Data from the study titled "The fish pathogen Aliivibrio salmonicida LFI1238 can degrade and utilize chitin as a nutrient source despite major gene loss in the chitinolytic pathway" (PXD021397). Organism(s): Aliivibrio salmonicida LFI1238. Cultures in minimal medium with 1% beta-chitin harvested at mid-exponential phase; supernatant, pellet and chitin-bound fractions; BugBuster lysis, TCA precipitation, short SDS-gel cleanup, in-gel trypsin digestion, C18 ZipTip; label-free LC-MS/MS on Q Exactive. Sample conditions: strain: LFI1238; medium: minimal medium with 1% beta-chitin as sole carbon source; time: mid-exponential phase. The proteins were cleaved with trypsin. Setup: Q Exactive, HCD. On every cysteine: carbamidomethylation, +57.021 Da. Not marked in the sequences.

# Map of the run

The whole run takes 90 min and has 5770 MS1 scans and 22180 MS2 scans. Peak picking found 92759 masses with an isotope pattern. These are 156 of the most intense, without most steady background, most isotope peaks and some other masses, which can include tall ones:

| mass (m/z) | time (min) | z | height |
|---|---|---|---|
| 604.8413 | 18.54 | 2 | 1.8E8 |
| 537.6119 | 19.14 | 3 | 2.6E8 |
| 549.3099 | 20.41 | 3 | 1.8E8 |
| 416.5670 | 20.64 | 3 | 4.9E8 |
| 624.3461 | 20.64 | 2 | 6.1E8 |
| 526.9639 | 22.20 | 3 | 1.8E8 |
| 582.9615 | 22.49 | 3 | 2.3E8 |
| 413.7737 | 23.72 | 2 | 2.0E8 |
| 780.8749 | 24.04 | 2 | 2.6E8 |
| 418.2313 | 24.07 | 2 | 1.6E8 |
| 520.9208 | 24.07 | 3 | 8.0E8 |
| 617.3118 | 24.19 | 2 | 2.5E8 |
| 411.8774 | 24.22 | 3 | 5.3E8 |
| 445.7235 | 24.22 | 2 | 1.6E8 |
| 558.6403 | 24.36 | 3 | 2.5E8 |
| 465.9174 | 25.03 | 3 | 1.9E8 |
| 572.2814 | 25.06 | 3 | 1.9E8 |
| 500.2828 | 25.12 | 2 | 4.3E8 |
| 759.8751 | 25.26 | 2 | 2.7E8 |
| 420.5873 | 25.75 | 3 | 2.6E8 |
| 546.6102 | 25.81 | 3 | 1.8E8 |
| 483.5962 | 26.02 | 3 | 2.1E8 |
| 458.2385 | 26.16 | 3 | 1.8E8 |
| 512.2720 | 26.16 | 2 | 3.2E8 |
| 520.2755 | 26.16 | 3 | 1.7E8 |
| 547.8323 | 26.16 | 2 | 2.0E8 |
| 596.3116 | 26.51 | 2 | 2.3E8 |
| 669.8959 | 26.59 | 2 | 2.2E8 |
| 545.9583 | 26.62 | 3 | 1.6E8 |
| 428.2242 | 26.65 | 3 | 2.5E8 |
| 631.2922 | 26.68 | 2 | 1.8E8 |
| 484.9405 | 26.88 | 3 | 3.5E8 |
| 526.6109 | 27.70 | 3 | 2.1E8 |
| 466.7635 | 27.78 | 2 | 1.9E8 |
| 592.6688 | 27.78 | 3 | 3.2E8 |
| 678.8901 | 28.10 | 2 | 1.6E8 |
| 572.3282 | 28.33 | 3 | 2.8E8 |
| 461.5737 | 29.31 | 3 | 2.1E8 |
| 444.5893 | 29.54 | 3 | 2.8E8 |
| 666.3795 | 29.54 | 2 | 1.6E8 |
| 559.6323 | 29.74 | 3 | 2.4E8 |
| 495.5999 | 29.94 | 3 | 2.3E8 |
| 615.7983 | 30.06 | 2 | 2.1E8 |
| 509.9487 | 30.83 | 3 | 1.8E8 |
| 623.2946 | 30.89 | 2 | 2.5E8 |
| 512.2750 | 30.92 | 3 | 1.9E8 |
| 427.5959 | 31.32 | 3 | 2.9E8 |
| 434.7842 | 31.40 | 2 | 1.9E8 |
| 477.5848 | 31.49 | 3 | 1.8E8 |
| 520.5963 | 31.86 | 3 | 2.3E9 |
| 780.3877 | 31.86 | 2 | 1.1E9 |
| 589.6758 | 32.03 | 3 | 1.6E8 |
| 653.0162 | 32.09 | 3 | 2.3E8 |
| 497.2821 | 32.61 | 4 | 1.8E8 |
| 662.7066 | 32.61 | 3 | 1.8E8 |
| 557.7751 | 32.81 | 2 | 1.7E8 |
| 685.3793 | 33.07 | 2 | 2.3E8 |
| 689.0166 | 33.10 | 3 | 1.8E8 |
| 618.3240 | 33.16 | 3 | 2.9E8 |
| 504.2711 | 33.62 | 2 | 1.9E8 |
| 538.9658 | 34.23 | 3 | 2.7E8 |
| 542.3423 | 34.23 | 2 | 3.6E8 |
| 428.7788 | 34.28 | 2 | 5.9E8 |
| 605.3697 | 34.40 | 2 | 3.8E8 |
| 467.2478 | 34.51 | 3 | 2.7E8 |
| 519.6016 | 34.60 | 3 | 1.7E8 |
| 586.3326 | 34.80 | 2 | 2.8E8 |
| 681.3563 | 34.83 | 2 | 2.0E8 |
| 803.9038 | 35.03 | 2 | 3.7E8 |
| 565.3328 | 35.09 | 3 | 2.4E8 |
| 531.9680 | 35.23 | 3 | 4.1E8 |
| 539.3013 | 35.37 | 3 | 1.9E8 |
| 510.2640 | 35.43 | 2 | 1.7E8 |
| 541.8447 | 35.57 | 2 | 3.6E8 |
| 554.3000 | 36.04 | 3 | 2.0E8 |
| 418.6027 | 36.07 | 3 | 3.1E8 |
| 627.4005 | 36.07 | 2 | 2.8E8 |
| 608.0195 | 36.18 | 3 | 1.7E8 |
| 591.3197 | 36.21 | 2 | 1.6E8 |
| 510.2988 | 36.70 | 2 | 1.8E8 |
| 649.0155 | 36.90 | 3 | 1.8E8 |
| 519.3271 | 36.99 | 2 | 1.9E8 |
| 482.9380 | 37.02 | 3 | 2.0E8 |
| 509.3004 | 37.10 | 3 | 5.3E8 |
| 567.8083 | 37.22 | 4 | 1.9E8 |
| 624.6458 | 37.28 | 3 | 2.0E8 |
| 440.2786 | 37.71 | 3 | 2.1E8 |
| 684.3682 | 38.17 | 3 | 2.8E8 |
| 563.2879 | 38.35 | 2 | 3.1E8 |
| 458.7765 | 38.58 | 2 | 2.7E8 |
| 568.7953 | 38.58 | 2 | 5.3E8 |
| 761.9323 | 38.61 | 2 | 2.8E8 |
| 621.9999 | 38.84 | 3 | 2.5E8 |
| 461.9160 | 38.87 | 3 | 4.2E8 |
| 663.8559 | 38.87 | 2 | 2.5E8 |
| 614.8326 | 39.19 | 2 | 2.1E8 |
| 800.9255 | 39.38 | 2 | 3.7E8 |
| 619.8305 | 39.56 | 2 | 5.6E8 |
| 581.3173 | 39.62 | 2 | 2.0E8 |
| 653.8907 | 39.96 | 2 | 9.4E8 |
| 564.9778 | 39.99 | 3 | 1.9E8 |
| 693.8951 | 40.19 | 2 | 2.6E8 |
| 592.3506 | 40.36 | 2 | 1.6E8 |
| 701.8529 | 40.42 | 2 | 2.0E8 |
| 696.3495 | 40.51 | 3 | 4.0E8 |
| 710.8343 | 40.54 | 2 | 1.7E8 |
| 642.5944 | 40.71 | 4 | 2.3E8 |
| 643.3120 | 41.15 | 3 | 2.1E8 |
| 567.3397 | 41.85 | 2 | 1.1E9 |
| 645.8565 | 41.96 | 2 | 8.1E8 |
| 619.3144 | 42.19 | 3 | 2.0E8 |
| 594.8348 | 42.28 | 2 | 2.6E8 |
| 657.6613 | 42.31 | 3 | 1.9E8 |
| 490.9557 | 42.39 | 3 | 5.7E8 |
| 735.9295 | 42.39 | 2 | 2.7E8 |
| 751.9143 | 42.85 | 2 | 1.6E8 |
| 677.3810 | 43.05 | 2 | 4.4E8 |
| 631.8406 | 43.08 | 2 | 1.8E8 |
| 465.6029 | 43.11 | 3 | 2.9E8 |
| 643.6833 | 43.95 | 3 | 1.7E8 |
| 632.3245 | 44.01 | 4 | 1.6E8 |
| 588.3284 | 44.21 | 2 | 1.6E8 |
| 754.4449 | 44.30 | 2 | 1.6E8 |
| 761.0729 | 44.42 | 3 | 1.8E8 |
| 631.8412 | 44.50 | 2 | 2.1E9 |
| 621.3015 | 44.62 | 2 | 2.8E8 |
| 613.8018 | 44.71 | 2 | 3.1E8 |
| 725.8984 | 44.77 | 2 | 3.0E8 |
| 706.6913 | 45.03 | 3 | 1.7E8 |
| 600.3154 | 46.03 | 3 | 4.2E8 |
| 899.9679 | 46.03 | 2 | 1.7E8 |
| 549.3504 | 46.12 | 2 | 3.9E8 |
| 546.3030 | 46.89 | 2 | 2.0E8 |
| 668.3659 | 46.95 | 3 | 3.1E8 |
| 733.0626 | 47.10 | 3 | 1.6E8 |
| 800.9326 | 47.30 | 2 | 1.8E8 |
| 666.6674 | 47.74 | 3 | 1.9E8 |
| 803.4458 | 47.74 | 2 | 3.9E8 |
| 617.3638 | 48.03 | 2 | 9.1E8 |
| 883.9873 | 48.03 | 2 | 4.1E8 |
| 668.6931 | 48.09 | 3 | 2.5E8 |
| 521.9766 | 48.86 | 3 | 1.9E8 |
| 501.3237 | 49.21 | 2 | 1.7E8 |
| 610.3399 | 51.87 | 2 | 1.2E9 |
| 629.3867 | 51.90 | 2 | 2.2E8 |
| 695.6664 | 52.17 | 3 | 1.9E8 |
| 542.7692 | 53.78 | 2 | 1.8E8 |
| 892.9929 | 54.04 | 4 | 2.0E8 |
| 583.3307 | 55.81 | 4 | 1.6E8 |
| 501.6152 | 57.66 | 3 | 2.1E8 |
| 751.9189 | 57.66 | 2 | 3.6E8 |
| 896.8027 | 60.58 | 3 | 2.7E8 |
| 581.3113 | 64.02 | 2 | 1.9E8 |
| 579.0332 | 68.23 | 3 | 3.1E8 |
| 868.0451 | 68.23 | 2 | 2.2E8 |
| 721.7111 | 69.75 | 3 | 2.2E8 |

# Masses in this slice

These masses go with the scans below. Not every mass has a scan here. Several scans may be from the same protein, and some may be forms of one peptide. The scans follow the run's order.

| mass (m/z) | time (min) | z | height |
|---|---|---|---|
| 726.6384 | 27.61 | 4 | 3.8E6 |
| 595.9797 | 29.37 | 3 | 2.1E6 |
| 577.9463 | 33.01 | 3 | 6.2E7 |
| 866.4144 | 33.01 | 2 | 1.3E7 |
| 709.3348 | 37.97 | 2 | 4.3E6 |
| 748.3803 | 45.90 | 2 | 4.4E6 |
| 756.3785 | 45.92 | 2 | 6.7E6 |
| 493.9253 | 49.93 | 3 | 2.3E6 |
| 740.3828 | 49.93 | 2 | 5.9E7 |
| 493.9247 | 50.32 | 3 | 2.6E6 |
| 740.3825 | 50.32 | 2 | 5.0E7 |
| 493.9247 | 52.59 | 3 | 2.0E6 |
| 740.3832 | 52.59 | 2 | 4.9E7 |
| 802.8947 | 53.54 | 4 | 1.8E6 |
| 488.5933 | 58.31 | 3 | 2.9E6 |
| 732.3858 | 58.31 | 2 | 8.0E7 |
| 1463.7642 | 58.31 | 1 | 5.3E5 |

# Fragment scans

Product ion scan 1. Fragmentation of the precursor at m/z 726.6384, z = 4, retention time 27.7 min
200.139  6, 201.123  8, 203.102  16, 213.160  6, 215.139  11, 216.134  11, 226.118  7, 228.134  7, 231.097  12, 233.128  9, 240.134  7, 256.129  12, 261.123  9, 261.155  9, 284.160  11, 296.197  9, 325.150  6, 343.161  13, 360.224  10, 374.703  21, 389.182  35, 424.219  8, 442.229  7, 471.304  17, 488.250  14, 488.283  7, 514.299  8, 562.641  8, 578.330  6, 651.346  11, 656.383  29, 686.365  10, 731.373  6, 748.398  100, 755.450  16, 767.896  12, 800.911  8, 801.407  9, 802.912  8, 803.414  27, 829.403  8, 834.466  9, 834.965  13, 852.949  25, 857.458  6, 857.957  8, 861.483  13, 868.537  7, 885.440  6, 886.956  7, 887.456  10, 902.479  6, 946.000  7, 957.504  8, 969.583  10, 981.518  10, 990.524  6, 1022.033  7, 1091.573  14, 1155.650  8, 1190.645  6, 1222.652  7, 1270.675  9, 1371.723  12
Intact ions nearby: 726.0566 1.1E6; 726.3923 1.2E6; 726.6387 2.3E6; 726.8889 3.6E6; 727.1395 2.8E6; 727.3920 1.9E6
Explained peaks: nothing assigned
Peptide: no peptide assigned

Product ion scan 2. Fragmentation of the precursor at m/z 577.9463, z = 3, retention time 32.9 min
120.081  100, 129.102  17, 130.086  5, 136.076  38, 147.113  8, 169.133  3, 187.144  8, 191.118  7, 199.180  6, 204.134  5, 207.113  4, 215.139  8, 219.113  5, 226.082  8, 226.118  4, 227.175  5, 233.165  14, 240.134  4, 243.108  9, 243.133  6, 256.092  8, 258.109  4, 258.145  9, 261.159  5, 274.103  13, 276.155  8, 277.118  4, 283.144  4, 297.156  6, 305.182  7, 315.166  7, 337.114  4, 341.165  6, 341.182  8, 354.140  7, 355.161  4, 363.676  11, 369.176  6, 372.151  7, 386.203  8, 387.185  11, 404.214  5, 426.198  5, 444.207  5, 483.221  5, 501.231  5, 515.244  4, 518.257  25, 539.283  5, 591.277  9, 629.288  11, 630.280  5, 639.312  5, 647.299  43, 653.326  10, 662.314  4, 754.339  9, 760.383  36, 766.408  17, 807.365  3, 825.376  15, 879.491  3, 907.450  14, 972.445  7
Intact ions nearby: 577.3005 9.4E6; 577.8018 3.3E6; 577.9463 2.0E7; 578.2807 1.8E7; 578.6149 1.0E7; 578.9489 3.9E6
Explained peaks: y1 +K = 147.113 | y2 +E = 276.155 | y3 +Q = 404.214 | y4 +N = 518.257 | y5 +E = 647.299 | y6 +L = 760.383 | y7 +F = 907.450 | b3 +ADK = 315.166 | b4 +E = 444.207 | b5 +F = 591.277 | b6 +Y = 754.339 | b7 +A = 825.376 | b8 +F = 972.445 | y1-18 = 129.102 | y1-17 = 130.086 | y2-18 = 258.145 | y3-18 = 386.203 | y3-17 = 387.185 | y4-17 = 501.231 | y5-18 = 629.288 | b3-18 = 297.156 | b4-18 = 426.198 | b7-18 = 807.365 | int AF-28 = 191.118 | int LE-28 = 215.139 | int AF = 219.113 | int FL-28 = 233.165 | int NQ = 243.108 | int LE = 243.133 | int QE = 258.109 | int FL = 261.159 | int EF = 277.118 | int ENQ-18 = 354.140 | int ENQ = 372.151 | imm. F = 120.081 | imm. Y = 136.076
Peptide: ADKEFYAFLENQEK [0.99]
Protein: Exported protein (VSAL_I2192, B6EIK7)
Apparently also in the isolation window: GDTILNSFTGK/2 at m/z 576.80, with y2 = 204.134 | b3 = 274.103 | y3 = 305.182 | y5 = 539.283 | y6 = 653.326 | y7 = 766.408 | y8 = 879.491

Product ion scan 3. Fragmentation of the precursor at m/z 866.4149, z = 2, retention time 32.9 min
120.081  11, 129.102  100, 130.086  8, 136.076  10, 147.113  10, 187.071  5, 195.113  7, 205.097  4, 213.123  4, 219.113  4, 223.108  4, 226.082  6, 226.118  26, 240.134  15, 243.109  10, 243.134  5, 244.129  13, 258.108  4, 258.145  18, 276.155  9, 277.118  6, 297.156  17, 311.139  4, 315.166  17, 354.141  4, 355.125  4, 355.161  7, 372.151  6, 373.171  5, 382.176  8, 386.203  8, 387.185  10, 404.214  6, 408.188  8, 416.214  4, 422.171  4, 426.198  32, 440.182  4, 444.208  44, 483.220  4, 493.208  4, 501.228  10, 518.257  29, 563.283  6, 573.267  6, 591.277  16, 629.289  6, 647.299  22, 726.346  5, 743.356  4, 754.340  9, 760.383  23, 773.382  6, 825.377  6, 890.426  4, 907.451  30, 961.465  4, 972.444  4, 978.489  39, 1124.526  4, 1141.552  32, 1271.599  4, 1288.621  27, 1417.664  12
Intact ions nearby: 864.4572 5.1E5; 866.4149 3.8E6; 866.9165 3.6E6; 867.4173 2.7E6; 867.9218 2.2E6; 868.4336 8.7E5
The same neutral mass as scan 2, at another charge and at about the same time. Recurring here: scan 2's b8, y1, y2, y3, y4, y5, y6 and y7.
Explained peaks: y1 +K = 147.113 | y2 +E = 276.155 | y3 +Q = 404.214 | y4 +N = 518.257 | y5 +E = 647.299 | y6 +L = 760.383 | y7 +F = 907.451 | y8 +A = 978.489 | y9 +Y = 1141.552 | y10 +F = 1288.621 | y11 +E = 1417.664 | y12^2+ +K = 773.382 | b2 +AD = 187.071 | b3 +K = 315.166 | b4 +E = 444.208 | b5 +F = 591.277 | b6 +Y = 754.340 | b7 +A = 825.377 | b8 +F = 972.444 | y1-18 = 129.102 | y1-17 = 130.086 | y2-18 = 258.145 | y3-18 = 386.203 | y3-17 = 387.185 | y4-17 = 501.228 | y5-18 = 629.289 | y6-17 = 743.356 | y7-17 = 890.426 | y8-17 = 961.465 | y9-17 = 1124.526 | y10-17 = 1271.599 | b3-18 = 297.156 | b4-18 = 426.198 | b5-18 = 573.267 | a4 = 416.214 | a5 = 563.283 | a6 = 726.346 | int AF = 219.113 | int NQ = 243.109 | int LE = 243.134 | int DK = 244.129 | int QE = 258.108 | int EF = 277.118 | int FY = 311.139 | int ENQ-18 = 354.141 | int DKE-18 = 355.161 | int ENQ = 372.151 | int DKE = 373.171 | int FYA = 382.176 | int EFY-18 = 422.171 | int EFY = 440.182 | imm. F = 120.081 | imm. Y = 136.076
Peptide: ADKEFYAFLENQEK [0.99]
Protein: Exported protein (VSAL_I2192, B6EIK7)

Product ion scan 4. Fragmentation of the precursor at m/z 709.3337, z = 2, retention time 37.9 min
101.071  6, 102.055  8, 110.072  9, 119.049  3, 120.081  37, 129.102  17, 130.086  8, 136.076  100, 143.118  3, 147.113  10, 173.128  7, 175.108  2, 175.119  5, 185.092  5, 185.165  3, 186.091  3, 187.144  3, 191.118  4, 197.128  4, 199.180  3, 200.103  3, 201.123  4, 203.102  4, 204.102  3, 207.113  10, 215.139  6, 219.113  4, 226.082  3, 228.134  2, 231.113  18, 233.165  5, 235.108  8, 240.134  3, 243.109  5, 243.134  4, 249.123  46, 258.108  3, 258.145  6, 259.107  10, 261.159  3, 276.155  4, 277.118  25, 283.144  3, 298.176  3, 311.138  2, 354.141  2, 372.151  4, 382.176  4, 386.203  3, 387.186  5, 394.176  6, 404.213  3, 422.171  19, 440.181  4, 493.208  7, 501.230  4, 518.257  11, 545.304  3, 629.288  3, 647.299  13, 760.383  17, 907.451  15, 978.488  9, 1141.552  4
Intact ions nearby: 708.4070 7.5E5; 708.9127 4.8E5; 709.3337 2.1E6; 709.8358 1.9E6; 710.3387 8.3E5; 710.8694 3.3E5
Relative to scan 3, this peptide measures about 314.16 Da lighter. The peaks in common include scan 3's y2, y3, y4, y5, y6, y7, y8 and y9. Shifted by that mass: that scan's b5 to 277.118 (b2 here), b6 to 440.181 (b3 here).
Explained peaks: y1 +K = 147.113 | y2 +E = 276.155 | y3 +Q = 404.213 | y4 +N = 518.257 | y5 +E = 647.299 | y6 +L = 760.383 | y7 +F = 907.451 | y8 +A = 978.488 | y9 +Y = 1141.552 | b2 +EF = 277.118 | b3 +Y = 440.181 | y1-18 = 129.102 | y1-17 = 130.086 | y2-18 = 258.145 | y3-18 = 386.203 | y3-17 = 387.186 | y4-17 = 501.230 | y5-18 = 629.288 | b2-18 = 259.107 | b3-18 = 422.171 | b4-18 = 493.208 | a1 = 102.055 | a2 = 249.123 | int AF-28 = 191.118 | int YA-28 = 207.113 | int LE-28 = 215.139 | int AF = 219.113 | int FL-28 = 233.165 | int YA = 235.108 | int NQ = 243.109 | int LE = 243.134 | int QE = 258.108 | int FL = 261.159 | int FY-28 = 283.144 | int FY = 311.138 | int ENQ-18 = 354.141 | int ENQ = 372.151 | int FYA = 382.176 | imm. Q = 101.071 | imm. F = 120.081 | imm. Y = 136.076
Peptide: EFYAFLENQEK [0.99]
Protein: Exported protein (VSAL_I2192, B6EIK7)

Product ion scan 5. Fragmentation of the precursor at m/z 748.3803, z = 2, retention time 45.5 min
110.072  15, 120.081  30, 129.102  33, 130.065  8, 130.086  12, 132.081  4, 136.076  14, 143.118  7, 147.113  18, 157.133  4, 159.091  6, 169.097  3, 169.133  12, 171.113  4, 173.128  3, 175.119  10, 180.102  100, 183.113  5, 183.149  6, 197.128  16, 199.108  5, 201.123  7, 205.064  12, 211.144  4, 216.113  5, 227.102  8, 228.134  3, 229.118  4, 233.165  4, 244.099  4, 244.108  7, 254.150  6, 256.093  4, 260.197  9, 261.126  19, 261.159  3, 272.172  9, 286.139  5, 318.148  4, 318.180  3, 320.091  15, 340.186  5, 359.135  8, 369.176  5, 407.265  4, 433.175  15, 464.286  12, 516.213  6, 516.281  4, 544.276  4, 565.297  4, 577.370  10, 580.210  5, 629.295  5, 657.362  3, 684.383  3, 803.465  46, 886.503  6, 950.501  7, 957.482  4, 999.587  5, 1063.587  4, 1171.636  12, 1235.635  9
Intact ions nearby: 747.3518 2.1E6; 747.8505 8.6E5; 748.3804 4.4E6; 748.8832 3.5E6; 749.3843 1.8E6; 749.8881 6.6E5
Explained peaks: y1 +K = 147.113 | y2 +L = 260.197 | y3 +F = 407.265 | y4 +G = 464.286 | y5 +L = 577.370 | y7 +PE = 803.465 | y8 +M[Oxidation] = 950.501 | y9 +L = 1063.587 | y11 +GD = 1235.635 | b2 +IM[Oxidation] = 261.126 | b3 +G = 318.148 | b4 +D = 433.175 | y1-18 = 129.102 | y1-17 = 130.086 | y8-64 = 886.503 | y9-64 = 999.587 | y11-64 = 1171.636 | b2-64 = 197.128 | b3-64 = 254.150 | b4-64 = 369.176 | b6-64 = 629.295 | int GDL = 286.139 | int LGF = 318.180 | int M[Oxidation]GD = 320.091 | int PEL = 340.186 | int PELGF = 544.276 | int PELGFL = 657.362 | imm. F = 120.081
Peptide: IM[Oxidation]GDLM[Oxidation]PELGFLK [0.99]
Protein: Exported protein (VSAL_I2192, B6EIK7)

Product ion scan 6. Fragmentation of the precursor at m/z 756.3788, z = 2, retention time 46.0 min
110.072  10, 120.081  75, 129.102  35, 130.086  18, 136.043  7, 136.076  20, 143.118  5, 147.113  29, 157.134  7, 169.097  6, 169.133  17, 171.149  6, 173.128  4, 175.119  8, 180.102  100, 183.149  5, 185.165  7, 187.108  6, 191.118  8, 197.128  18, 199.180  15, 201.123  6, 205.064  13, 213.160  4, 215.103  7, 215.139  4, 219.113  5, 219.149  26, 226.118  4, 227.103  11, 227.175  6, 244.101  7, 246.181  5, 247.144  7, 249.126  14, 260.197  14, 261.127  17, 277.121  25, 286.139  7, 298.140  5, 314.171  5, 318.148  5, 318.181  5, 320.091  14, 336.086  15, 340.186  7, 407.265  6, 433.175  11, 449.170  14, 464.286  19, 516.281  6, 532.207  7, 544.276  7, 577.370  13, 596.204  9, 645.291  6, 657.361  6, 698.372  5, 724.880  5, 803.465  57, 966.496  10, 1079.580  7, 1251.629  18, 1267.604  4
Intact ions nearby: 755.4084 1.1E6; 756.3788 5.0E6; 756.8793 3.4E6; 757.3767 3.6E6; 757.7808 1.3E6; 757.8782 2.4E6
Compared with scan 5, the neutral mass is about 16.00 Da heavier. The peaks in common include scan 5's b3, b4, y1, y2, y3, y4, y5 and y7. Shifted by that mass: scan 5's y8 to 966.496, y9 to 1079.580, y11 to 1251.629.
Explained peaks: y1 +K = 147.113 | y2 +L = 260.197 | y3 +F = 407.265 | y4 +G = 464.286 | y5 +L = 577.370 | y7 +PE = 803.465 | y8 +M[Dioxidation] = 966.496 | y9 +L = 1079.580 | y11 +GD = 1251.629 | b2 +IM[Oxidation] = 261.127 | b3 +G = 318.148 | b4 +D = 433.175 | y1-18 = 129.102 | y1-17 = 130.086 | b2-64 = 197.128 | b6-64 = 645.291 | int GDL = 286.139 | int LGF = 318.181 | int M[Oxidation]GD = 320.091 | int PEL = 340.186 | int GDLM[Dioxidation] = 449.170 | int PELGF = 544.276 | int PELGFL = 657.361 | imm. F = 120.081
Peptide: IM[Oxidation]GDLM[Dioxidation]PELGFLK [0.90]
Protein: Exported protein (VSAL_I2192, B6EIK7)

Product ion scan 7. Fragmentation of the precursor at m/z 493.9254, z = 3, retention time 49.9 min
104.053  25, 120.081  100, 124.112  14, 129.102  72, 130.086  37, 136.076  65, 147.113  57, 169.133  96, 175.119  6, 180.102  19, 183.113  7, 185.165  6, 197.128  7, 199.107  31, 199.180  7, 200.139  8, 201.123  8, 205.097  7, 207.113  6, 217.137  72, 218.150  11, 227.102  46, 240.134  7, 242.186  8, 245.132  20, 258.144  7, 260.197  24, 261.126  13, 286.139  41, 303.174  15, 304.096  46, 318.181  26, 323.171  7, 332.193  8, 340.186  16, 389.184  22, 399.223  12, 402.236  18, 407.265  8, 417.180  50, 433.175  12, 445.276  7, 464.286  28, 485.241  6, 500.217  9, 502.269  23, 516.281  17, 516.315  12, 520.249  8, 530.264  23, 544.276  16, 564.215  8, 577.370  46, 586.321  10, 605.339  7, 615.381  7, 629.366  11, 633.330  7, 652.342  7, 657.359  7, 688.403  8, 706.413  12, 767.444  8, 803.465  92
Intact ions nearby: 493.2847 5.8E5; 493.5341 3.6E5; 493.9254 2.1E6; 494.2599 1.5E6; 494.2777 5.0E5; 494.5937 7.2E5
Against scan 5, the neutral mass is about 15.99 Da lighter. The peaks in common include that scan's y1, y2, y3, y4, y5 and y7. Shifted by that mass: scan 5's b2 to 245.132, b4 to 417.180.
Explained peaks: y1 +K = 147.113 | y2 +L = 260.197 | y3 +F = 407.265 | y4 +G = 464.286 | y5 +L = 577.370 | y6 +E = 706.413 | y7 +P = 803.465 | y7^2+ = 402.236 | b2 +IM = 245.132 | b4 +GD = 417.180 | b5 +L = 530.264 | y1-18 = 129.102 | y1-17 = 130.086 | y2-18 = 242.186 | y6-18 = 688.403 | a2 = 217.137 | a4 = 389.184 | a5 = 502.269 | int PE-28 = 199.107 | int GF = 205.097 | int PE = 227.102 | int LM[Oxidation] = 261.126 | int GDL = 286.139 | int MGD = 304.096 | int LGF = 318.181 | int PEL = 340.186 | int GDLM[Oxidation] = 433.175 | int PELGF = 544.276 | int PELGFL = 657.359 | imm. M = 104.053 | imm. F = 120.081
Peptide: IMGDLM[Oxidation]PELGFLK [0.95]; else IM[Oxidation]GDLMPELGFLK [0.05]
Same sequence; the site is what is uncertain.
Protein: Exported protein (VSAL_I2192, B6EIK7)
Apparently also in the isolation window: NSGIFAIYVAIGQK/3 at m/z 494.28, with y3 = 332.193 | y4 = 445.276 | y5 = 516.315 | y6 = 615.381

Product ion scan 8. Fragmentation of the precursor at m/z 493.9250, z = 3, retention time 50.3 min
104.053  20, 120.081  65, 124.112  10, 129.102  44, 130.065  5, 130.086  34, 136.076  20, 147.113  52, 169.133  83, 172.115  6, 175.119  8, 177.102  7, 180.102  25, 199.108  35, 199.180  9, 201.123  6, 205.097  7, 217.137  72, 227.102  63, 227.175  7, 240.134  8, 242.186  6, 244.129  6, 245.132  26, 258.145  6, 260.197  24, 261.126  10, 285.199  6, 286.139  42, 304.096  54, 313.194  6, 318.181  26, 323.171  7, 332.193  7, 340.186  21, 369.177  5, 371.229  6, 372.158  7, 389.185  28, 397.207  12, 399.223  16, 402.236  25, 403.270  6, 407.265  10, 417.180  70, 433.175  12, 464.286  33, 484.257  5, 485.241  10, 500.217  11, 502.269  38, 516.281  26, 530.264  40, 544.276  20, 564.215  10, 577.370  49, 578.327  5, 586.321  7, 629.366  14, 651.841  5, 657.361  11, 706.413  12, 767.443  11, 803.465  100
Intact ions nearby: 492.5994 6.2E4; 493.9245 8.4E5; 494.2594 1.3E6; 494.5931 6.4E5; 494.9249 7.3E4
Same precursor as scan 7 and at about the same time. Shared peaks include that scan's y1, y2, y3, y4, y5, y6, y7 and y7^2+.
Explained peaks: y1 +K = 147.113 | y2 +L = 260.197 | y3 +F = 407.265 | y4 +G = 464.286 | y5 +L = 577.370 | y6 +E = 706.413 | y7 +P = 803.465 | y7^2+ = 402.236 | b2 +IM = 245.132 | b4 +GD = 417.180 | b5 +L = 530.264 | y1-18 = 129.102 | y1-17 = 130.086 | y2-18 = 242.186 | a2 = 217.137 | a4 = 389.185 | a5 = 502.269 | int GF-28 = 177.102 | int PE-28 = 199.108 | int GF = 205.097 | int PE = 227.102 | int LM[Oxidation] = 261.126 | int GDL = 286.139 | int MGD = 304.096 | int LGF = 318.181 | int PEL = 340.186 | int PELG = 397.207 | int GDLM[Oxidation] = 433.175 | int PELGF = 544.276 | int PELGFL = 657.361 | imm. M = 104.053 | imm. F = 120.081
Peptide: IMGDLM[Oxidation]PELGFLK [0.98]
Protein: Exported protein (VSAL_I2192, B6EIK7)

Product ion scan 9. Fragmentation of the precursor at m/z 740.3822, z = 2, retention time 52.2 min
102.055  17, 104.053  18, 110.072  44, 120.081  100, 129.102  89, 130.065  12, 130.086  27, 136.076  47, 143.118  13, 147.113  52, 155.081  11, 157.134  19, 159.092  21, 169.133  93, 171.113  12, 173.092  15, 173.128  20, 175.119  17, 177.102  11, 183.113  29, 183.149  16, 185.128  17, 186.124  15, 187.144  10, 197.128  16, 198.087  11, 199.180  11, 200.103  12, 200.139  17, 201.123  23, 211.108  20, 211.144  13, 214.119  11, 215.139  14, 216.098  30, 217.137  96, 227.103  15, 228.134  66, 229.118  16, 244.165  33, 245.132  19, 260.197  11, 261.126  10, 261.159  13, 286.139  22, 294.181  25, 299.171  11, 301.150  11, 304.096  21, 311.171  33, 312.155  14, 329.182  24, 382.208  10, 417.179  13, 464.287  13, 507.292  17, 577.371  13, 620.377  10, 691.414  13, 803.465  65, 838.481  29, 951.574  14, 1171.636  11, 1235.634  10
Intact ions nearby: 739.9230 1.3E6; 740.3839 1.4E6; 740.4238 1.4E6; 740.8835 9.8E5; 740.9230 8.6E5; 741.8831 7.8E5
Same neutral mass as scan 8, at another charge, but 2 min later. Shared peaks include that scan's b2, b4, y1, y2, y4, y5 and y7.
Explained peaks: y1 +K = 147.113 | y2 +L = 260.197 | y4 +GF = 464.287 | y5 +L = 577.371 | y7 +PE = 803.465 | y11 = 1235.634 | b2 +IM = 245.132 | b4 +GD = 417.179 | y1-18 = 129.102 | y1-17 = 130.086 | y11-64 = 1171.636 | a2 = 217.137 | int GDL = 286.139 | int MGD = 304.096 | imm. E = 102.055 | imm. M = 104.053 | imm. F = 120.081
Peptide: IMGDLM[Oxidation]PELGFLK [0.99]
Protein: Exported protein (VSAL_I2192, B6EIK7)

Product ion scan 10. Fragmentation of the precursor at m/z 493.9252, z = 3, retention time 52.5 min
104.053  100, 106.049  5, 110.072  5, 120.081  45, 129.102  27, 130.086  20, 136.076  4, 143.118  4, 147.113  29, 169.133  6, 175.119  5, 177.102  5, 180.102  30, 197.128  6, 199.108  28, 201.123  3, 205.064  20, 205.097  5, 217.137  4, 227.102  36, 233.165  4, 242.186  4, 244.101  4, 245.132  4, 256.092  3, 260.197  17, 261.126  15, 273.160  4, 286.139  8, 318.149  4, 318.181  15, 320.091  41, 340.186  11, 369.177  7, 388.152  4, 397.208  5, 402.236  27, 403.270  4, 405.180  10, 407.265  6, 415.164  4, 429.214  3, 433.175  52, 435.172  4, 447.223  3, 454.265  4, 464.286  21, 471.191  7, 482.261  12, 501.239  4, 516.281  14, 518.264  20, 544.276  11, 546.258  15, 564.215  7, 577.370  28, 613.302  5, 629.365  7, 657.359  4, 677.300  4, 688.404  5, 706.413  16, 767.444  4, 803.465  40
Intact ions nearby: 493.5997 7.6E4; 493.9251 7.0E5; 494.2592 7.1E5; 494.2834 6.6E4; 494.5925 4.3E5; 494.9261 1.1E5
The same precursor as scan 7, but 3 min later. A modification may sit on another residue here, which would move the fragments between the two sites. The peaks in common include scan 7's y1, y2, y3, y4, y5, y6, y7 and y7^2+.
Explained peaks: y1 +K = 147.113 | y2 +L = 260.197 | y3 +F = 407.265 | y4 +G = 464.286 | y5 +L = 577.370 | y6 +E = 706.413 | y7 +P = 803.465 | y7^2+ = 402.236 | b2 +IM[Oxidation] = 261.126 | b3 +G = 318.149 | b4 +D = 433.175 | b5 +L = 546.258 | b6 +M = 677.300 | y1-18 = 129.102 | y1-17 = 130.086 | y2-18 = 242.186 | y6-18 = 688.404 | b2-64 = 197.128 | b4-64 = 369.177 | b4-18 = 415.164 | b5-64 = 482.261 | b6-64 = 613.302 | a4 = 405.180 | a5 = 518.264 | int GF-28 = 177.102 | int PE-28 = 199.108 | int M[Oxidation]G = 205.064 | int GF = 205.097 | int LM-28 = 217.137 | int PE = 227.102 | int LM = 245.132 | int GDL = 286.139 | int LGF = 318.181 | int M[Oxidation]GD = 320.091 | int PEL = 340.186 | int PELG = 397.208 | int ELGF = 447.223 | int PELGF = 544.276 | int PELGFL = 657.359 | imm. M = 104.053 | imm. F = 120.081
Peptide: IM[Oxidation]GDLMPELGFLK [0.99]
Protein: Exported protein (VSAL_I2192, B6EIK7)

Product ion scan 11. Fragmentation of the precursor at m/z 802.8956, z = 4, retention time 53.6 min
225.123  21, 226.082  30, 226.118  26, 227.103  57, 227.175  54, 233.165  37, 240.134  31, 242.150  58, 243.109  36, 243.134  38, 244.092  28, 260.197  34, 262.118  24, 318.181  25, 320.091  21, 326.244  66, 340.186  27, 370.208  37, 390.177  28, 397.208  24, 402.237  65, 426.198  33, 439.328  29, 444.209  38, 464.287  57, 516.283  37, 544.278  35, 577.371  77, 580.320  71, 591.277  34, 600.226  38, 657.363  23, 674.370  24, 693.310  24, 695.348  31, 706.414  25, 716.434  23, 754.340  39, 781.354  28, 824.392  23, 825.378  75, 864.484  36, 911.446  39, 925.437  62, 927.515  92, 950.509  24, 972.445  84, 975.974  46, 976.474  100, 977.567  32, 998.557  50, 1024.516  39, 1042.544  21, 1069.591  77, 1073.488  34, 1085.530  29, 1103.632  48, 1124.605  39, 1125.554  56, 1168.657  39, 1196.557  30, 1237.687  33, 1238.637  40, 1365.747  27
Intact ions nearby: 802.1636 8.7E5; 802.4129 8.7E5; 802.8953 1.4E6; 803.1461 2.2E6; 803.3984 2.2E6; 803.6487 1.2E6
Against scan 5, the neutral mass is about 1712.81 Da heavier. Shared peaks include that scan's y2, y4, y5 and y8.
Explained peaks: y2 +LK = 260.197 | y4 +GF = 464.287 | y5 +L = 577.371 | y6 +E = 706.414 | y7^2+ +P = 402.237 | y8 +M[Oxidation] = 950.509 | b4 = 444.209 | b5 +F = 591.277 | b6 +Y = 754.340 | b7 +A = 825.378 | b8 +F = 972.445 | b9 +L = 1085.530 | b18^2+ = 1073.488 | b4-18 = 426.198 | b10-18 = 1196.557 | int LGF = 318.181 | int M[Oxidation]GD = 320.091 | int PEL = 340.186 | int PELG = 397.208 | int PELGF = 544.278 | int PELGFL = 657.363
Peptide: ADKEFYAFLENQEKIM[Oxidation]GDLM[Oxidation]PELGFLK [0.99]
Protein: Exported protein (VSAL_I2192, B6EIK7)

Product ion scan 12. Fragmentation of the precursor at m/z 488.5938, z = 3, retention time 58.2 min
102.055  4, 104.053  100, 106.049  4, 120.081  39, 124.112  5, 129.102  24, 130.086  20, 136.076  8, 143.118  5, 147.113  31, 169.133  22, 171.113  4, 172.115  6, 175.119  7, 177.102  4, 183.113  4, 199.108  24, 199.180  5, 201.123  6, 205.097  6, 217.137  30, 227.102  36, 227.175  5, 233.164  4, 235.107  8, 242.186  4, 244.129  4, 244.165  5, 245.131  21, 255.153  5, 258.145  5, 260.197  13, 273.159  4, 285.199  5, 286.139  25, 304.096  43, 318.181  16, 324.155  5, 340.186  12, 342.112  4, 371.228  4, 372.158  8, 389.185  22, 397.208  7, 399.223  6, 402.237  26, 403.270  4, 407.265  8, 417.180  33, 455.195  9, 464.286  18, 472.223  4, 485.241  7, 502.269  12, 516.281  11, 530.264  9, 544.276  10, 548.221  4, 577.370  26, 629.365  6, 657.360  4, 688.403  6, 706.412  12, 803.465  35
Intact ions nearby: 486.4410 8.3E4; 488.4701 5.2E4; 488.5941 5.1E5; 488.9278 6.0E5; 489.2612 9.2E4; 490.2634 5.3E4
Relative to scan 9, this peptide measures about 15.99 Da lighter. The peaks in common include that scan's b2, b4, y1, y2, y4, y5 and y7.
Explained peaks: y1 +K = 147.113 | y2 +L = 260.197 | y3 +F = 407.265 | y4 +G = 464.286 | y5 +L = 577.370 | y6 +E = 706.412 | y7 +P = 803.465 | y7^2+ = 402.237 | b2 +IM = 245.131 | b4 +GD = 417.180 | b5 +L = 530.264 | y1-18 = 129.102 | y1-17 = 130.086 | y2-18 = 242.186 | y6-18 = 688.403 | a2 = 217.137 | a4 = 389.185 | a5 = 502.269 | int LG-28 = 143.118 | int LG = 171.113 | int GF-28 = 177.102 | int PE-28 = 199.108 | int GF = 205.097 | int PE = 227.102 | int GDL = 286.139 | int MGD = 304.096 | int LGF = 318.181 | int PEL = 340.186 | int PELG = 397.208 | int PELGF = 544.276 | int PELGFL = 657.360 | imm. E = 102.055 | imm. M = 104.053 | imm. F = 120.081
Peptide: IMGDLMPELGFLK [0.99]
Protein: Exported protein (VSAL_I2192, B6EIK7)

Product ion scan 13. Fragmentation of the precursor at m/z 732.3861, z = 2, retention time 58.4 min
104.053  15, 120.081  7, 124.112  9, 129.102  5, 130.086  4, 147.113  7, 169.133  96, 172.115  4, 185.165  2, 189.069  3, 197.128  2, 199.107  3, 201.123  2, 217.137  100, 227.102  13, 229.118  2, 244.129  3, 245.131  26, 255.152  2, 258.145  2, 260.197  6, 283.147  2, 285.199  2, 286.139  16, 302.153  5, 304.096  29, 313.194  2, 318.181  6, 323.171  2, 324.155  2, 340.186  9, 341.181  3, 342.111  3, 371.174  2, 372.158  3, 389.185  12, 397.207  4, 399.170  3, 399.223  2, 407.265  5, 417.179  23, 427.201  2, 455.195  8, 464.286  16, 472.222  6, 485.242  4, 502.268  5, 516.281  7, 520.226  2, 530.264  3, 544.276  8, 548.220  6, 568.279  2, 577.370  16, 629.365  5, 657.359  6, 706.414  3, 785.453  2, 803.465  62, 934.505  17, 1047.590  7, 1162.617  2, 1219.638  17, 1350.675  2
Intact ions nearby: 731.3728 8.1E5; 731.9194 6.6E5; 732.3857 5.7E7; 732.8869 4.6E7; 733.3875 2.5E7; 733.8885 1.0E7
Same neutral mass as scan 12, at another charge and at about the same time. Recurring here: that scan's b5, y1, y2, y3, y4, y5, y6 and y7.
Explained peaks: y1 +K = 147.113 | y2 +L = 260.197 | y3 +F = 407.265 | y4 +G = 464.286 | y5 +L = 577.370 | y6 +E = 706.414 | y7 +P = 803.465 | y8 +M = 934.505 | y9 +L = 1047.590 | y10 +D = 1162.617 | y11 +G = 1219.638 | y12 +M = 1350.675 | b2 +IM = 245.131 | b3 +G = 302.153 | b4 +D = 417.179 | b5 +L = 530.264 | y1-18 = 129.102 | y1-17 = 130.086 | y7-18 = 785.453 | b4-18 = 399.170 | a2 = 217.137 | a4 = 389.185 | a5 = 502.268 | int MG = 189.069 | int PE-28 = 199.107 | int DL-28 = 201.123 | int PE = 227.102 | int DL = 229.118 | int GDL = 286.139 | int MGD = 304.096 | int LGF = 318.181 | int PEL = 340.186 | int PELG = 397.207 | int PELGF = 544.276 | int PELGFL = 657.359 | imm. M = 104.053 | imm. F = 120.081
Peptide: IMGDLMPELGFLK [0.99]
Protein: Exported protein (VSAL_I2192, B6EIK7)

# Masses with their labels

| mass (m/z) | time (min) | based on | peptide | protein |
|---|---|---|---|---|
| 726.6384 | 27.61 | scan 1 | unknown | - |
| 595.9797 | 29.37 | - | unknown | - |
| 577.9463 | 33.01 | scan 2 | ADKEFYAFLENQEK | Exported protein (B6EIK7) |
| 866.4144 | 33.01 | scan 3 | ADKEFYAFLENQEK | Exported protein (B6EIK7) |
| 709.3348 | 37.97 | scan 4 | EFYAFLENQEK | Exported protein (B6EIK7) |
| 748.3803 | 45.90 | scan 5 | IM[Oxidation]GDLM[Oxidation]PELGFLK | Exported protein (B6EIK7) |
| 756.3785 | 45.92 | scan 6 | IM[Oxidation]GDLM[Dioxidation]PELGFLK | Exported protein (B6EIK7) |
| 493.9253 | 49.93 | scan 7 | IMGDLM[Oxidation]PELGFLK (site uncertain) | Exported protein (B6EIK7) |
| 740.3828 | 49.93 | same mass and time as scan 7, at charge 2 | IMGDLM[Oxidation]PELGFLK (site uncertain) | Exported protein (B6EIK7) |
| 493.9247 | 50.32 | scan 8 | IMGDLM[Oxidation]PELGFLK | Exported protein (B6EIK7) |
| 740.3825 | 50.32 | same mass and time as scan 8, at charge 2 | IMGDLM[Oxidation]PELGFLK | Exported protein (B6EIK7) |
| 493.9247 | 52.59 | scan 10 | IM[Oxidation]GDLMPELGFLK | Exported protein (B6EIK7) |
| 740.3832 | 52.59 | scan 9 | IMGDLM[Oxidation]PELGFLK | Exported protein (B6EIK7) |
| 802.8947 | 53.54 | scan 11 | ADKEFYAFLENQEKIM[Oxidation]GDLM[Oxidation]PELGFLK | Exported protein (B6EIK7) |
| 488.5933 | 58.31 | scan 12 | IMGDLMPELGFLK | Exported protein (B6EIK7) |
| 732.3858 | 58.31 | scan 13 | IMGDLMPELGFLK | Exported protein (B6EIK7) |
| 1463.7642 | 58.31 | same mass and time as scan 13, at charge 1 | IMGDLMPELGFLK | Exported protein (B6EIK7) |

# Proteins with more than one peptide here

- Scans 2, 3, 4, 5, 6, 7, 8, 9, 10, 11, 12 and 13: 4 peptides of Exported protein (VSAL_I2192, B6EIK7). These scans cover residues 302-328 of its 328 residues.